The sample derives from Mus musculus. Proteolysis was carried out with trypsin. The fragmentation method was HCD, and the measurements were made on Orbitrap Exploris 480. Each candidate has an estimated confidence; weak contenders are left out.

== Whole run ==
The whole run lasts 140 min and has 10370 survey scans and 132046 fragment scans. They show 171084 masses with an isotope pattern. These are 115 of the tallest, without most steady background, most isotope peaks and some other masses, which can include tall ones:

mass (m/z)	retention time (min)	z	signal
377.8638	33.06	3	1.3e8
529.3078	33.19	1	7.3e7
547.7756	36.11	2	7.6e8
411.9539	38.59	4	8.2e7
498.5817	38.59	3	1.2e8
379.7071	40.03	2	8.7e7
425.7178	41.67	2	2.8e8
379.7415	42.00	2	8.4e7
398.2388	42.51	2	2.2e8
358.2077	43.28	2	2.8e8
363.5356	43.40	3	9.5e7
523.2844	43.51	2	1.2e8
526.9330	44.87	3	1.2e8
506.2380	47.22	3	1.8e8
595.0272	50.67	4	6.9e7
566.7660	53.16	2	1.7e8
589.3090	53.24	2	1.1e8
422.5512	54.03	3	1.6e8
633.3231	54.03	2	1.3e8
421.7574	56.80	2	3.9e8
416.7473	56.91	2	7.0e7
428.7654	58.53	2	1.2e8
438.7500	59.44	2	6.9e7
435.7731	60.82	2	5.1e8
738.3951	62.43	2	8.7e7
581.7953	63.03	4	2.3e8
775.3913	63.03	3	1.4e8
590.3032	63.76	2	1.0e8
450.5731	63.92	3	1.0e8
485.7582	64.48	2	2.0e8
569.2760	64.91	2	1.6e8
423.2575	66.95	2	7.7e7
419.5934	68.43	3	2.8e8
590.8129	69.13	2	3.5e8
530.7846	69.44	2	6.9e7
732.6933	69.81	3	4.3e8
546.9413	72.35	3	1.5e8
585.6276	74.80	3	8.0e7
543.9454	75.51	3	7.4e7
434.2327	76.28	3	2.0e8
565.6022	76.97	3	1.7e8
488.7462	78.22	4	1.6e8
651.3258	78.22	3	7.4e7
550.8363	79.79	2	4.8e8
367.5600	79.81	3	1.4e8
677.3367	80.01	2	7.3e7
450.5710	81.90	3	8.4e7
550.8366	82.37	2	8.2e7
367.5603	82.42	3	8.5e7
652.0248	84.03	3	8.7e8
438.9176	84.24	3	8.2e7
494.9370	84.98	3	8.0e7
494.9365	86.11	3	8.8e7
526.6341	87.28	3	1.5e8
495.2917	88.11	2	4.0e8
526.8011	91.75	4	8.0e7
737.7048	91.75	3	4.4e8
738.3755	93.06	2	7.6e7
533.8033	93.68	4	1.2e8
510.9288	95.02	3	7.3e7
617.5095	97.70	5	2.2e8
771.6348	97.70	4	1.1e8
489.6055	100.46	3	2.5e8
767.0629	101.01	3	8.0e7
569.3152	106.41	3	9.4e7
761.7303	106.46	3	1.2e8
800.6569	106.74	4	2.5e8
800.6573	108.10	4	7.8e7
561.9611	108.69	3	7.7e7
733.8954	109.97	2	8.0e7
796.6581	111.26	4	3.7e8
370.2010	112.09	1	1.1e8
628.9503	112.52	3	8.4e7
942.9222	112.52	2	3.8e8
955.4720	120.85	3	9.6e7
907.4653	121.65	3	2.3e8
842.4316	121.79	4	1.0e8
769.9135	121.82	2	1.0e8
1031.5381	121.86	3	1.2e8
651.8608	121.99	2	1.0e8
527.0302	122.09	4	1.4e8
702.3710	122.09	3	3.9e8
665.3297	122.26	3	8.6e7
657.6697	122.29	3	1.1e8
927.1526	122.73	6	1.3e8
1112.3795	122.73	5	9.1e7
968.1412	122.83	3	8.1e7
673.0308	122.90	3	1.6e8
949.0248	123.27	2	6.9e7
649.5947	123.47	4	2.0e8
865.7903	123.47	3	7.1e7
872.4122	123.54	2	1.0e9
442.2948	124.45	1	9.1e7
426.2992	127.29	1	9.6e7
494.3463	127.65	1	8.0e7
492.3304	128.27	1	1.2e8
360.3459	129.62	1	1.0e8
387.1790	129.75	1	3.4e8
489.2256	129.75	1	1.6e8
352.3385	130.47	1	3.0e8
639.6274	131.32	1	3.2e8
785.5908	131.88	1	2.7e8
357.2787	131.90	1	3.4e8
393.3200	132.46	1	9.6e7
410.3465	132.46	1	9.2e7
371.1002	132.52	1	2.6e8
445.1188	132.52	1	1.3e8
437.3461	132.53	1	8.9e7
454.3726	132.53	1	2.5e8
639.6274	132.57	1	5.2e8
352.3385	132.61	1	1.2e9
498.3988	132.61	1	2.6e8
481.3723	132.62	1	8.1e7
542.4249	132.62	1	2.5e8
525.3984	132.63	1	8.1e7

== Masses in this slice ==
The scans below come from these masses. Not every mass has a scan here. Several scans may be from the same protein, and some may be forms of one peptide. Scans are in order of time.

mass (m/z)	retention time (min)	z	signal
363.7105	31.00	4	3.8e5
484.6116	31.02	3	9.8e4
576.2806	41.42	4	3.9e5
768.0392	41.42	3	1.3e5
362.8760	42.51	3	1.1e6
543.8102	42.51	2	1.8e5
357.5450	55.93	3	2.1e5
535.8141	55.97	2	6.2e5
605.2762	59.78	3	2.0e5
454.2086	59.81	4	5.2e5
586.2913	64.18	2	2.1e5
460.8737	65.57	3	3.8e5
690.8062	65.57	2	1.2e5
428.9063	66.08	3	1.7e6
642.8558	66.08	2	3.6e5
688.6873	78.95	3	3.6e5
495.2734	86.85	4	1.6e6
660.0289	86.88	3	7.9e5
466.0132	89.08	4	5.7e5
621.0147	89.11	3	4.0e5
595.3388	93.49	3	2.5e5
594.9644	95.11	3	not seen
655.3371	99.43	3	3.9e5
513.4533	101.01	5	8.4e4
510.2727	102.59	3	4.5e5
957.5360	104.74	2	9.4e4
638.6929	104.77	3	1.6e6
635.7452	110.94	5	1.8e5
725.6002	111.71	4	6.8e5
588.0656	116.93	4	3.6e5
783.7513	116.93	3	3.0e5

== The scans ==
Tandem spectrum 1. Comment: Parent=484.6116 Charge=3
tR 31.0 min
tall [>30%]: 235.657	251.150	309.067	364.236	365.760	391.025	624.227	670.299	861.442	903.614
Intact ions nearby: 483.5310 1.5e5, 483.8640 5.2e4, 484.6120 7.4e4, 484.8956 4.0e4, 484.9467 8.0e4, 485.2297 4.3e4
Peptide matches:
* HLIVKDDENIKK | fairly high
Protein: Interferon-induced very large GTPase 1 (Gvin1, Q80SU7)
Interpreted peaks: 364.236 (b3), 861.442 (y7), 251.150 (b2)

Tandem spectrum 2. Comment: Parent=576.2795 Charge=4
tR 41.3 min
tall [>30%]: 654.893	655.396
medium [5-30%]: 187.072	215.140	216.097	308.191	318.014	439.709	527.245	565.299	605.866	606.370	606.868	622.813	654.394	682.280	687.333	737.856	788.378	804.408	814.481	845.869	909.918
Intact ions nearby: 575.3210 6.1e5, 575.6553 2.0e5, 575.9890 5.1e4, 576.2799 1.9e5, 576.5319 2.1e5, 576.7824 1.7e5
Peptide matches:
* LEGALGADTTEDGEEKGPEKQK | fairly high
Protein: Myoferlin (Myof, Q69ZN7)
Interpreted peaks: 737.856 (y13 2+), 215.140 (a2), 622.813 (y11 2+), 565.299 (y10 2+), 687.333 (y12 2+), 814.481 (y7), 909.918 (y17 2+), 788.378 (y14 2+)

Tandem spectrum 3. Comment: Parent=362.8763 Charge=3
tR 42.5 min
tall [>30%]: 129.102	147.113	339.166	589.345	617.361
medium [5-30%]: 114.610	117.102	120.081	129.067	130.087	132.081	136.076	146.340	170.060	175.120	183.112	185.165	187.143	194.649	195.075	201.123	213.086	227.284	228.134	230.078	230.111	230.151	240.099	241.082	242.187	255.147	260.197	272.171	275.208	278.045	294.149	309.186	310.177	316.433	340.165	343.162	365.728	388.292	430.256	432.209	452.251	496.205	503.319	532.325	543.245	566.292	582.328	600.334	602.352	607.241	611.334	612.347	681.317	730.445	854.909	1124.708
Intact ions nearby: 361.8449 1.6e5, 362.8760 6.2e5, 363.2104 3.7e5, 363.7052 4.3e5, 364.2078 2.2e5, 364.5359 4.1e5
Peptide matches:
* QEVLNDLKK | high
Protein: Interferon-induced very large GTPase 1 (Gvin1, Q80SU7)
Interpreted peaks: 129.102 (y1-H2O), 617.361 (y5), 339.166 (b3-H2O), 147.113 (y1), 730.445 (y6), 275.208 (y2), 503.319 (y4), 130.087 (y1-NH3), 600.334 (y5-NH3), 365.728 (y6 2+), 452.251 (b4-H2O), 343.162 (int. LND), 241.082 (b2-NH3), 388.292 (y3), 240.099 (b2-H2O), 194.649 (y3 2+), 309.186 (y5 2+), 230.111 (a2), 566.292 (b5-H2O), 681.317 (b6-H2O)

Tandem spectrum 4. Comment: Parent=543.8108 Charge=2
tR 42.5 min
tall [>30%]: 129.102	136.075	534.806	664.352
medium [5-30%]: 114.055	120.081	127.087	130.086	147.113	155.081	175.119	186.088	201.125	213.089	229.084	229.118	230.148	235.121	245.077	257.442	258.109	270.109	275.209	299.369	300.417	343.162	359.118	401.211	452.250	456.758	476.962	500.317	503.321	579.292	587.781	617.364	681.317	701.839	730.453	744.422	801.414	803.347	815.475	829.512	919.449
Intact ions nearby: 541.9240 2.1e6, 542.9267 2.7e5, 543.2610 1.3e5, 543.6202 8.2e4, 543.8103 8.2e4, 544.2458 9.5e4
The same neutral mass as scan 3, in a different charge state and at about the same time. Recurring here: scan 3's y1, y2, y4, y5 and y6.
Peptide matches:
* QEVLNDLKK | high
Protein: Interferon-induced very large GTPase 1 (Gvin1, Q80SU7)
Interpreted peaks: 129.102 (y1-H2O), 534.806 (prec-H2O 2+), 147.113 (y1), 617.364 (y5), 275.209 (y2), 829.512 (y7), 681.317 (b6-H2O), 730.453 (y6), 130.086 (y1-NH3), 258.109 (b2), 503.321 (y4), 343.162 (int. LND), 452.250 (b4-H2O)

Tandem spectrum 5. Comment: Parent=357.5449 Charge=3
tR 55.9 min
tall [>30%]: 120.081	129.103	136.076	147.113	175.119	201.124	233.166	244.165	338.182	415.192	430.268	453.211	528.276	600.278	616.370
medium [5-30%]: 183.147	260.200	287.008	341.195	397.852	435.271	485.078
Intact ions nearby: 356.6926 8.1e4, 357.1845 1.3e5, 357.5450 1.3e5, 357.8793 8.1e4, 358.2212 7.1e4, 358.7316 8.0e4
Peptide matches:
* REELLSVPK | high
Protein: Interferon-induced very large GTPase 1 (Gvin1, Q80SU7)
Interpreted peaks: 244.165 (y2), 415.192 (b3), 528.276 (b4), 147.113 (y1), 129.103 (y1-H2O), 430.268 (y4)

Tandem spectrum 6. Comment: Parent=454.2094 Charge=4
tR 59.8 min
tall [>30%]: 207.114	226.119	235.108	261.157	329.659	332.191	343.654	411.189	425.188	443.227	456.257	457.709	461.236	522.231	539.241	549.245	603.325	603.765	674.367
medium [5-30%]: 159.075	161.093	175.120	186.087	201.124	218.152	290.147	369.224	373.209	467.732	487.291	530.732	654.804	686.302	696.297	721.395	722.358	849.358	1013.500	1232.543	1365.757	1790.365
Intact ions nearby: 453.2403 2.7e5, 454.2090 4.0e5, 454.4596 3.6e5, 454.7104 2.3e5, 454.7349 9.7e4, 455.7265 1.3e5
Peptide matches:
* YGGRDYHLDEFEANK | fairly high
* YGGRDHYLDEFEANK | very low
The order of two neighbouring residues is in doubt.
Protein: Myoferlin (Myof, Q69ZN7)
Interpreted peaks, taking the likeliest candidate: 539.241 (b9 2+), 603.765 (b10 2+), 425.188 (b7 2+), 443.227 (y4-H2O), 332.191 (y3), 261.157 (y2), 461.236 (y4), 549.245 (b5), 849.358 (b7), 530.732 (b9-NH3 2+)

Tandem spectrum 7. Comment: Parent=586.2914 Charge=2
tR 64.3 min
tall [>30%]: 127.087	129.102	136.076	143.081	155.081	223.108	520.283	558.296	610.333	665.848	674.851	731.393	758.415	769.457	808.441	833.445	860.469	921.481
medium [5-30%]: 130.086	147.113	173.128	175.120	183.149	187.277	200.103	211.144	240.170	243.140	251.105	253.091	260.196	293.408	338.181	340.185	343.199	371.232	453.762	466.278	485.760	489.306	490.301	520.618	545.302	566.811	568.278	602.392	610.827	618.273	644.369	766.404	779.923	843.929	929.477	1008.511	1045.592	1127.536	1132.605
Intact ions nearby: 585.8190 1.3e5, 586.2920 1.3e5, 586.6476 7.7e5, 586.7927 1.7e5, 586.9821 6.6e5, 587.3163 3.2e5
Peptide matches:
* YSYNVQELR | high
Protein: Interferon-induced very large GTPase 1 (Gvin1, Q80SU7)
Interpreted peaks: 136.076 (imm Y), 758.415 (y6), 921.481 (y7), 223.108 (a2), 1008.511 (y8), 545.302 (y4), 175.120 (y1), 644.369 (y5), 251.105 (b2)
Another precursor seems to contribute: AAGPLESSGKEEITQLK [z=3] - 143.081 (b2), 147.113 (y1), 200.103 (b3), 260.196 (y2), 489.306 (y4), 602.392 (y5), 860.469 (y7), 1045.592 (y9)

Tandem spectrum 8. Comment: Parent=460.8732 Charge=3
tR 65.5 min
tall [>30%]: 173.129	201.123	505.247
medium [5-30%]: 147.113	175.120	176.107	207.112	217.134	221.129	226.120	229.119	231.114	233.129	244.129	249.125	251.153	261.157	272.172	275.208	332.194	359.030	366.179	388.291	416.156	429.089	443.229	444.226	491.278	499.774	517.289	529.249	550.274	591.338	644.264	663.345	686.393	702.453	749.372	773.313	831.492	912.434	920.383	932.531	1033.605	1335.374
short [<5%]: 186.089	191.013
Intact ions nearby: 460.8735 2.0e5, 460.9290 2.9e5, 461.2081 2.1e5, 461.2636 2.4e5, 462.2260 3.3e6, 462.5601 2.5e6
Against scan 6, the neutral mass is about 433.21 Da lighter. Shared peaks include that scan's y2 and y3. Moved by the same mass: scan 6's b7 to 416.156 (b3 here).
Peptide matches:
* DYHLDEFEANK | high
Protein: Myoferlin (Myof, Q69ZN7)
Interpreted peaks: 773.313 (b6), 147.113 (y1), 416.156 (b3), 332.194 (y3), 261.157 (y2), 443.229 (y4-H2O), 644.264 (b5), 920.383 (b7), 244.129 (y2-NH3)

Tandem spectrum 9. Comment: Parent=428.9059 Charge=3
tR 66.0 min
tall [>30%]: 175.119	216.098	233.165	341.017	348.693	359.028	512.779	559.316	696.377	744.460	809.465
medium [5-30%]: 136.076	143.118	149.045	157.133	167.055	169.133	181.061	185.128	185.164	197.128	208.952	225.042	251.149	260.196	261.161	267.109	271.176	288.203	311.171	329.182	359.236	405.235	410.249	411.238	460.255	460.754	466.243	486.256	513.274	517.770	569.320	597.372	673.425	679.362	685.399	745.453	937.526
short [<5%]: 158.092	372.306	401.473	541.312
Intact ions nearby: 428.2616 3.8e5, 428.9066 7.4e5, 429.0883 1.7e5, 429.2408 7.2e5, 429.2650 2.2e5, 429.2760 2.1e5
Peptide matches:
* FLSQIHEAALR | high
Protein: Myoferlin (Myof, Q69ZN7)
Interpreted peaks: 696.377 (y6), 216.098 (int. SQ), 233.165 (a2), 559.316 (y5), 348.693 (y6 2+), 809.465 (y7), 512.779 (y9 2+), 175.119 (y1), 405.235 (y7 2+), 460.754 (y8-NH3 2+), 569.320 (y10 2+), 185.128 (int. AL), 157.133 (int. AL-CO), 329.182 (int. LSQ), 271.176 (y2-NH3), 288.203 (y2), 261.161 (b2), 311.171 (int. LSQ-H2O), 466.243 (int. SQIH), 937.526 (y8), 679.362 (y6-NH3), 267.109 (int. HE), 251.149 (int. IH), 359.236 (y3), 460.255 (y8-H2O 2+), 541.312 (y5-H2O), 158.092 (y1-NH3)

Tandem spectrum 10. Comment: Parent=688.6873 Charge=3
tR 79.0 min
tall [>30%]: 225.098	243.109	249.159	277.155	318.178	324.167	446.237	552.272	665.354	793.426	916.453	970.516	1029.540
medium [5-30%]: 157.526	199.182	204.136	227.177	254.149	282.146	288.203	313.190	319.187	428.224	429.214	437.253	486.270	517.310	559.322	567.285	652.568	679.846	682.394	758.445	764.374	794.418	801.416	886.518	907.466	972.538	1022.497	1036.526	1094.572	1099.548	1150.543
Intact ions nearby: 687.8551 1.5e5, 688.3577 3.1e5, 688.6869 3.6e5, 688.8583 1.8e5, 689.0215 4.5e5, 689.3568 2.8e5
Peptide matches:
* SHVLDLQNQLDNQIQNGK | high
Protein: Interferon-induced very large GTPase 1 (Gvin1, Q80SU7)
Interpreted peaks: 552.272 (b5), 665.354 (b6), 225.098 (b2), 916.453 (y8), 793.426 (b7), 324.167 (b3), 318.178 (y3), 1029.540 (y9), 243.109 (int. QN), 446.237 (y4), 559.322 (y5), 907.466 (b8), 429.214 (y4-NH3), 801.416 (y7), 204.136 (y2), 428.224 (y4-H2O), 437.253 (b4)

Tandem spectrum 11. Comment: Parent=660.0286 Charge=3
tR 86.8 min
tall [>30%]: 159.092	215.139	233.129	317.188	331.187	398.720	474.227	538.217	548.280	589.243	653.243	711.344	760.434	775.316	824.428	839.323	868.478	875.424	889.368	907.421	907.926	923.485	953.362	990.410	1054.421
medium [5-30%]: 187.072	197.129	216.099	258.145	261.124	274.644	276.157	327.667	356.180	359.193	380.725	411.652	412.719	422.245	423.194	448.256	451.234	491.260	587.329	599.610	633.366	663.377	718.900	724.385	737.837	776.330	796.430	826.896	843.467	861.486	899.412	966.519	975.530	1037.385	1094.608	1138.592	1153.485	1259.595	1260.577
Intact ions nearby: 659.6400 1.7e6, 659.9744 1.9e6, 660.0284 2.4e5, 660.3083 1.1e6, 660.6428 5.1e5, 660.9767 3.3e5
Peptide matches:
* EIGELTQLKELHIQGNR | fairly high
Protein: Ras suppressor protein 1 (Rsu1, Q01730)
Interpreted peaks: 215.139 (a2), 868.478 (y15 2+), 587.329 (y5), 718.900 (y12 2+), 724.385 (y6), 966.519 (y8), 1094.608 (y9)

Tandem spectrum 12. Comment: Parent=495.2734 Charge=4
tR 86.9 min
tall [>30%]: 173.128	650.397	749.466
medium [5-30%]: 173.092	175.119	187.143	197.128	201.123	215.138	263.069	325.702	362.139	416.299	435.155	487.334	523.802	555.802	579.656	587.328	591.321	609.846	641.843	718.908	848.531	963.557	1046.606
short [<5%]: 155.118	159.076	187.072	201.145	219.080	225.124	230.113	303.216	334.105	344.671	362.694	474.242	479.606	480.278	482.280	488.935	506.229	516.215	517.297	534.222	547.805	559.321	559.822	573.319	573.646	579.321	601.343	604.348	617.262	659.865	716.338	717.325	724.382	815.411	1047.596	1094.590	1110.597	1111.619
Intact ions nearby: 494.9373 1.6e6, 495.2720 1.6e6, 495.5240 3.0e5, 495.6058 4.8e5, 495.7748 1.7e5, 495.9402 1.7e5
The same neutral mass as scan 11, at another charge and at about the same time. The peaks in common include that scan's y5, y6, y9 and y12 2+.
Peptide matches:
* EIGELTQLKELHIQGNR | fairly high
Protein: Ras suppressor protein 1 (Rsu1, Q01730)
Interpreted peaks: 215.138 (a2), 175.119 (y1), 579.656 (y15 3+ M+1), 587.328 (y5), 718.908 (y12 2+), 604.348 (y10 2+), 474.242 (y4), 517.297 (y13 3+), 659.865 (y11-NH3 2+), 479.606 (y12 3+), 579.321 (y15 3+), 362.694 (y6 2+), 547.805 (y9 2+), 225.124 (b2-H2O), 724.382 (y6), 1094.590 (y9)
Another precursor seems to contribute: TVTAM[+15.9949]DVVYALKR [z=3] - 201.123 (b2), 303.216 (y2), 416.299 (y3), 487.334 (y4), 650.397 (y5), 749.466 (y6), 848.531 (y7), 963.557 (y8), 1110.597 (y9)

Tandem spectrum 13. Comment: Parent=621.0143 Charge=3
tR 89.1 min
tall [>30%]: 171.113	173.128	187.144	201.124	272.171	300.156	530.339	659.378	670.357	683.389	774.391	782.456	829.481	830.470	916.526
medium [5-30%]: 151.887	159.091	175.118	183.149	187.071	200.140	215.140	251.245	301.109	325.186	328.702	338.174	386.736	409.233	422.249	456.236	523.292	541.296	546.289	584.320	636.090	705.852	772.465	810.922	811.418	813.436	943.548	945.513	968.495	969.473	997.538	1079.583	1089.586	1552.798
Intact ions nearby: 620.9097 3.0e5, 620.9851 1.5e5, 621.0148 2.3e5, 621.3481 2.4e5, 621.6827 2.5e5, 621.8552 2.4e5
Peptide matches:
* LGLHYVVYSGLENIRK | high
Protein: NmrA-like family domain-containing protein 1 (Nmral1, Q8K2T1)
Interpreted peaks: 659.378 (y5), 916.526 (y8), 782.456 (b7), 300.156 (int. GLE), 829.481 (y7), 683.389 (b6), 171.113 (b2), 530.339 (y4), 1079.583 (y9), 945.513 (b8), 200.140 (y3-NH3 2+), 772.465 (y6), 386.736 (y6 2+), 584.320 (b5), 1089.586 (b10)

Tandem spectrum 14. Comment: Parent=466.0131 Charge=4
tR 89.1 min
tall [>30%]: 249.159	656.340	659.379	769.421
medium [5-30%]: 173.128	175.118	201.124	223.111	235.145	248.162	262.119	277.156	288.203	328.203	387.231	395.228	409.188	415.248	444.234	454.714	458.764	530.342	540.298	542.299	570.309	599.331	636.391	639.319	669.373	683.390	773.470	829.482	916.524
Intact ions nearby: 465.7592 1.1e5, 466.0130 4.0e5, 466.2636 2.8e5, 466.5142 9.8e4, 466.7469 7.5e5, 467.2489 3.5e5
Same neutral mass as scan 13, in a different charge state and at about the same time. Shared peaks include scan 13's b6, y4, y5, y7 and y8.
Peptide matches:
* LGLHYVVYSGLENIRK | fairly high
Protein: NmrA-like family domain-containing protein 1 (Nmral1, Q8K2T1)
Interpreted peaks: 659.379 (y5), 458.764 (y8 2+), 916.524 (y8), 530.342 (y4), 683.390 (b6), 415.248 (y7 2+), 829.482 (y7), 540.298 (y9 2+)

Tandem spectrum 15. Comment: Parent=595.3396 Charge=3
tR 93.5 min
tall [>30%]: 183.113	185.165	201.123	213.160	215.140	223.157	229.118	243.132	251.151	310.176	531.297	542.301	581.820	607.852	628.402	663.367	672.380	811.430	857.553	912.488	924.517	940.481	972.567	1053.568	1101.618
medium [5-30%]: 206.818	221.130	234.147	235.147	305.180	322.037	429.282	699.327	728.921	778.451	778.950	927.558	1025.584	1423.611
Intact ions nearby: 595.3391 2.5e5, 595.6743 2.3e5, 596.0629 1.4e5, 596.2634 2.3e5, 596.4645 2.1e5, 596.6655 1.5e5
Peptide matches:
* EVVIEIEDTKPLLASK | high
Protein: Myoferlin (Myof, Q69ZN7)
Interpreted peaks: 201.123 (a2), 672.380 (y12 2+), 243.132 (int. IE), 663.367 (y12-H2O 2+), 229.118 (b2), 215.140 (int. IE-CO), 1101.618 (y10), 628.402 (y6), 607.852 (y11 2+), 972.567 (y9), 185.165 (int. VI-CO), 542.301 (y10-H2O 2+), 213.160 (int. VI), 857.553 (y8), 310.176 (b3-H2O), 728.921 (y13 2+), 778.950 (y14 2+ M+1), 305.180 (y3), 429.282 (y8 2+), 234.147 (y2), 778.451 (y14 2+)

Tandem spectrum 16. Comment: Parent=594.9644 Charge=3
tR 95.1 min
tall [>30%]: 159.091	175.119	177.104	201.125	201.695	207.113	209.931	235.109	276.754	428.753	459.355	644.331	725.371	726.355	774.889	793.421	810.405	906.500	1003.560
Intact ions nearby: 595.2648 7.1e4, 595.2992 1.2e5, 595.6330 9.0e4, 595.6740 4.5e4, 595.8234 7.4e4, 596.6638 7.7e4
Peptide matches:
* YAVYWDELPSEVRR | fairly high
Protein: Triacylglycerol hydrolase DDHD2 (Ddhd2, Q80Y98)
Interpreted peaks: 235.109 (b2), 725.371 (y11 2+), 175.119 (y1), 207.113 (a2), 159.091 (imm W), 774.889 (y12 2+), 428.753 (y7 2+), 810.405 (y13 2+)

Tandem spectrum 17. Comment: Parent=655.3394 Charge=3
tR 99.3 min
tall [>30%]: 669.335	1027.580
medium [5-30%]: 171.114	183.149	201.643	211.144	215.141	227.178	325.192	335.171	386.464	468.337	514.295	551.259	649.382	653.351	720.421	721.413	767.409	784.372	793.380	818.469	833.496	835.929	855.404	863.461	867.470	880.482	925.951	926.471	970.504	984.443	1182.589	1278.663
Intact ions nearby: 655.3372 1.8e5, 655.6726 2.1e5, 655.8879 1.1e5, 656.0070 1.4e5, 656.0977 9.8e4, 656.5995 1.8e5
Peptide matches:
* LPGRPLQAFEADPFYSR | fairly high
Protein: TRAF-type zinc finger domain-containing protein 1 (Trafd1, Q3UDK1)
Interpreted peaks: 669.335 (y5), 1278.663 (b12-NH3), 855.404 (y7), 183.149 (a2), 925.951 (y16 2+), 984.443 (y8), 335.171 (y5 2+), 833.496 (b8), 649.382 (int. PGRPLQ), 211.144 (b2), 784.372 (y6)

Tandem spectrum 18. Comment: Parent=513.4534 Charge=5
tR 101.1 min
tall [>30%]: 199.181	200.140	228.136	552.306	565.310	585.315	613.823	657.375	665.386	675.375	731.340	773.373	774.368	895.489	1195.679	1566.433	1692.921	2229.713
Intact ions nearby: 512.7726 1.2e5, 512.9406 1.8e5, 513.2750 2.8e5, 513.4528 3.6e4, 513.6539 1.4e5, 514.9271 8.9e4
Peptide matches:
* NLMALDKDSFSDPYAHVSFLHR | low
Protein: Myoferlin (Myof, Q69ZN7), if the peptide is right
Interpreted peaks: 613.823 (y10 2+), 565.310 (y9 2+), 200.140 (a2), 895.489 (y7), 228.136 (b2)

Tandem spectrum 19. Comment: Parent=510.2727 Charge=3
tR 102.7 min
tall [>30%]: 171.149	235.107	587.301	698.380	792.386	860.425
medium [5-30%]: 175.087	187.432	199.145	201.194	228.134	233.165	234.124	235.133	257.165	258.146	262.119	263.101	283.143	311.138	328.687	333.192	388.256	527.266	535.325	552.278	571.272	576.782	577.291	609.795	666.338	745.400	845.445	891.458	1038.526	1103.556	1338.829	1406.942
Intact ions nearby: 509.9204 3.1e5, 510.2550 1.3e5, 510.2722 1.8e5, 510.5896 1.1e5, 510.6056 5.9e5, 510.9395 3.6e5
Peptide matches:
* SEKELPFYFLQK | fairly high
Protein: Interferon-induced very large GTPase 1 (Gvin1, Q80SU7)
Interpreted peaks: 698.380 (y5), 587.301 (b5), 535.325 (y4), 388.256 (y3), 258.146 (y2-NH3), 666.338 (b6-H2O), 552.278 (int. YFLQ), 571.272 (b9 2+), 845.445 (y6)

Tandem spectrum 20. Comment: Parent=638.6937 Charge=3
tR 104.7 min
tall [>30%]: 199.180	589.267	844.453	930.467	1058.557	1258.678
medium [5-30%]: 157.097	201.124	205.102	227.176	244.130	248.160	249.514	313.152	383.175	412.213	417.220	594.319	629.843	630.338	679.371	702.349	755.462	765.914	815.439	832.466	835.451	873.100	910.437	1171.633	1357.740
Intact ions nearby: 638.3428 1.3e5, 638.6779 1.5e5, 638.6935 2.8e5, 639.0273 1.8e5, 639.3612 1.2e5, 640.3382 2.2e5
Peptide matches:
* LIGTATVSLKDLIGDQNR | high
Protein: Myoferlin (Myof, Q69ZN7)
Interpreted peaks: 199.180 (a2), 844.453 (y16 2+), 1258.678 (y11), 589.267 (y5), 930.467 (y8), 1058.557 (y9), 815.439 (y7), 835.451 (y16-H2O 2+), 417.220 (y3), 702.349 (y6), 227.176 (b2), 1171.633 (y10), 1357.740 (y12), 679.371 (y12 2+), 629.843 (y11 2+), 201.124 (int. TV), 244.130 (int. KD)

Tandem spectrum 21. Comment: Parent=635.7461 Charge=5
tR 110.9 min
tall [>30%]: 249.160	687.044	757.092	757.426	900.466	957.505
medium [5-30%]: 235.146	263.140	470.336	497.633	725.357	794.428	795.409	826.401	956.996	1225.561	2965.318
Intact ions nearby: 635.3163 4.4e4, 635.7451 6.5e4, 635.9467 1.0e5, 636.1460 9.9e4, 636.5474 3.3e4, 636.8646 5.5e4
Peptide matches: no confident match

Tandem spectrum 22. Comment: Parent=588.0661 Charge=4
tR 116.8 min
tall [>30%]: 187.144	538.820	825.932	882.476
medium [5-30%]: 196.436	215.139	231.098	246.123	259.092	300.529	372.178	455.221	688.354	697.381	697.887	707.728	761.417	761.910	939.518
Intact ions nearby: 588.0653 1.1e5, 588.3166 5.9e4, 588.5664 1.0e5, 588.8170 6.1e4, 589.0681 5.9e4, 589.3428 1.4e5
Peptide matches:
* TIEELLEQTTDHRDGLPLLR | fairly high
Protein: Interferon-induced very large GTPase 1 (Gvin1, Q80SU7)
Interpreted peaks: 187.144 (a2), 825.932 (y14 2+), 538.820 (y9 2+), 882.476 (y15 2+), 697.887 (y12 2+ M+1), 697.381 (y12 2+), 761.417 (y13 2+), 259.092 (int. EE), 215.139 (b2), 372.178 (int. IEE), 231.098 (int. EE-CO)

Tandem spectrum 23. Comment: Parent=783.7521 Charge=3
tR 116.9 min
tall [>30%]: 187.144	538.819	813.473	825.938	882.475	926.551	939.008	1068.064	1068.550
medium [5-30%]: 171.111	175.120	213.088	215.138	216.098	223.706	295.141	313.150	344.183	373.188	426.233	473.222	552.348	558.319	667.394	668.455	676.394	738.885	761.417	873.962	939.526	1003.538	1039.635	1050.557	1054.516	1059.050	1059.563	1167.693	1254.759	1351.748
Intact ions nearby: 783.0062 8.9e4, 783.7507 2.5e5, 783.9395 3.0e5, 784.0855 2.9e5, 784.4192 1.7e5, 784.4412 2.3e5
Same neutral mass as scan 22, in a different charge state and at about the same time. The peaks in common include that scan's b2, y9 2+, y13 2+, y14 2+ and y15 2+.
Peptide matches:
* TIEELLEQTTDHRDGLPLLR | fairly high
Protein: Interferon-induced very large GTPase 1 (Gvin1, Q80SU7)
Interpreted peaks: 187.144 (a2), 538.819 (y9 2+), 1068.064 (y18 2+), 882.475 (y15 2+), 825.938 (y14 2+), 939.008 (y16 2+), 1059.563 (y18-NH3 2+), 1003.538 (y17 2+), 215.138 (b2), 761.417 (y13 2+), 873.962 (y15-NH3 2+), 473.222 (b4), 668.455 (y6), 1059.050 (y18-H2O 2+), 344.183 (b3), 175.120 (y1), 171.111 (int. GL)

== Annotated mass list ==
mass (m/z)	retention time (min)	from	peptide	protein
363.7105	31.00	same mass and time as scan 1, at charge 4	HLIVKDDENIKK	Gvin1
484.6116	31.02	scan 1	HLIVKDDENIKK	Gvin1
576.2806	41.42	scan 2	LEGALGADTTEDGEEKGPEKQK	Myof
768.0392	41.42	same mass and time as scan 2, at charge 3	LEGALGADTTEDGEEKGPEKQK	Myof
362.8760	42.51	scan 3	QEVLNDLKK	Gvin1
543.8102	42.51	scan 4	QEVLNDLKK	Gvin1
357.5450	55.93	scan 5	REELLSVPK	Gvin1
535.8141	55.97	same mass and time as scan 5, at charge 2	REELLSVPK	Gvin1
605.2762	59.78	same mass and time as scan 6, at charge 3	YGGRDYHLDEFEANK	Myof
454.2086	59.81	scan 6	YGGRDYHLDEFEANK	Myof
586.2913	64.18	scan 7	YSYNVQELR	Gvin1
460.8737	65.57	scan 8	DYHLDEFEANK	Myof
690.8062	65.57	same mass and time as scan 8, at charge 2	DYHLDEFEANK	Myof
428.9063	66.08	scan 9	FLSQIHEAALR	Myof
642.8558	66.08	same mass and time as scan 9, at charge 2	FLSQIHEAALR	Myof
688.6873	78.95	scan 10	SHVLDLQNQLDNQIQNGK	Gvin1
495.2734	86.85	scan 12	EIGELTQLKELHIQGNR	Rsu1
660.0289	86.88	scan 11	EIGELTQLKELHIQGNR	Rsu1
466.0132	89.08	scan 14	LGLHYVVYSGLENIRK	Nmral1
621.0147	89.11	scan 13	LGLHYVVYSGLENIRK	Nmral1
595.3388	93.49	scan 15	EVVIEIEDTKPLLASK	Myof
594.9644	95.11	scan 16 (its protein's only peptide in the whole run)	YAVYWDELPSEVRR	Ddhd2 (rests on one peptide)
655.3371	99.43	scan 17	LPGRPLQAFEADPFYSR	Trafd1
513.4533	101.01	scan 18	NLMALDKDSFSDPYAHVSFLHR (uncertain)	Myof, if the peptide is right
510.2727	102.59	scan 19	SEKELPFYFLQK	Gvin1
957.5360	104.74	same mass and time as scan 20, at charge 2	LIGTATVSLKDLIGDQNR	Myof
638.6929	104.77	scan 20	LIGTATVSLKDLIGDQNR	Myof
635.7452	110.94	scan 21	unlabelled	-
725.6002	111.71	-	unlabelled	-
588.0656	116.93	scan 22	TIEELLEQTTDHRDGLPLLR	Gvin1
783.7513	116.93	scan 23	TIEELLEQTTDHRDGLPLLR	Gvin1

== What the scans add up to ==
- Scans 1, 3, 4, 5, 7, 10, 19, 22 and 23: 7 peptides of Interferon-induced very large GTPase 1 (Gvin1, Q80SU7). These scans cover residues 207-215, 323-342, 902-913, 923-934, 1692-1700, 1766-1783 and 2419-2427 of its 2427 residues.
- Scans 2, 6, 8, 9, 15 and 20: 6 peptides of Myoferlin (Myof, Q69ZN7). These scans cover residues 80-97, 716-726, 1081-1102, 1414-1429 and 1687-1701 of its 2048 residues. Scan 18 may belong here too.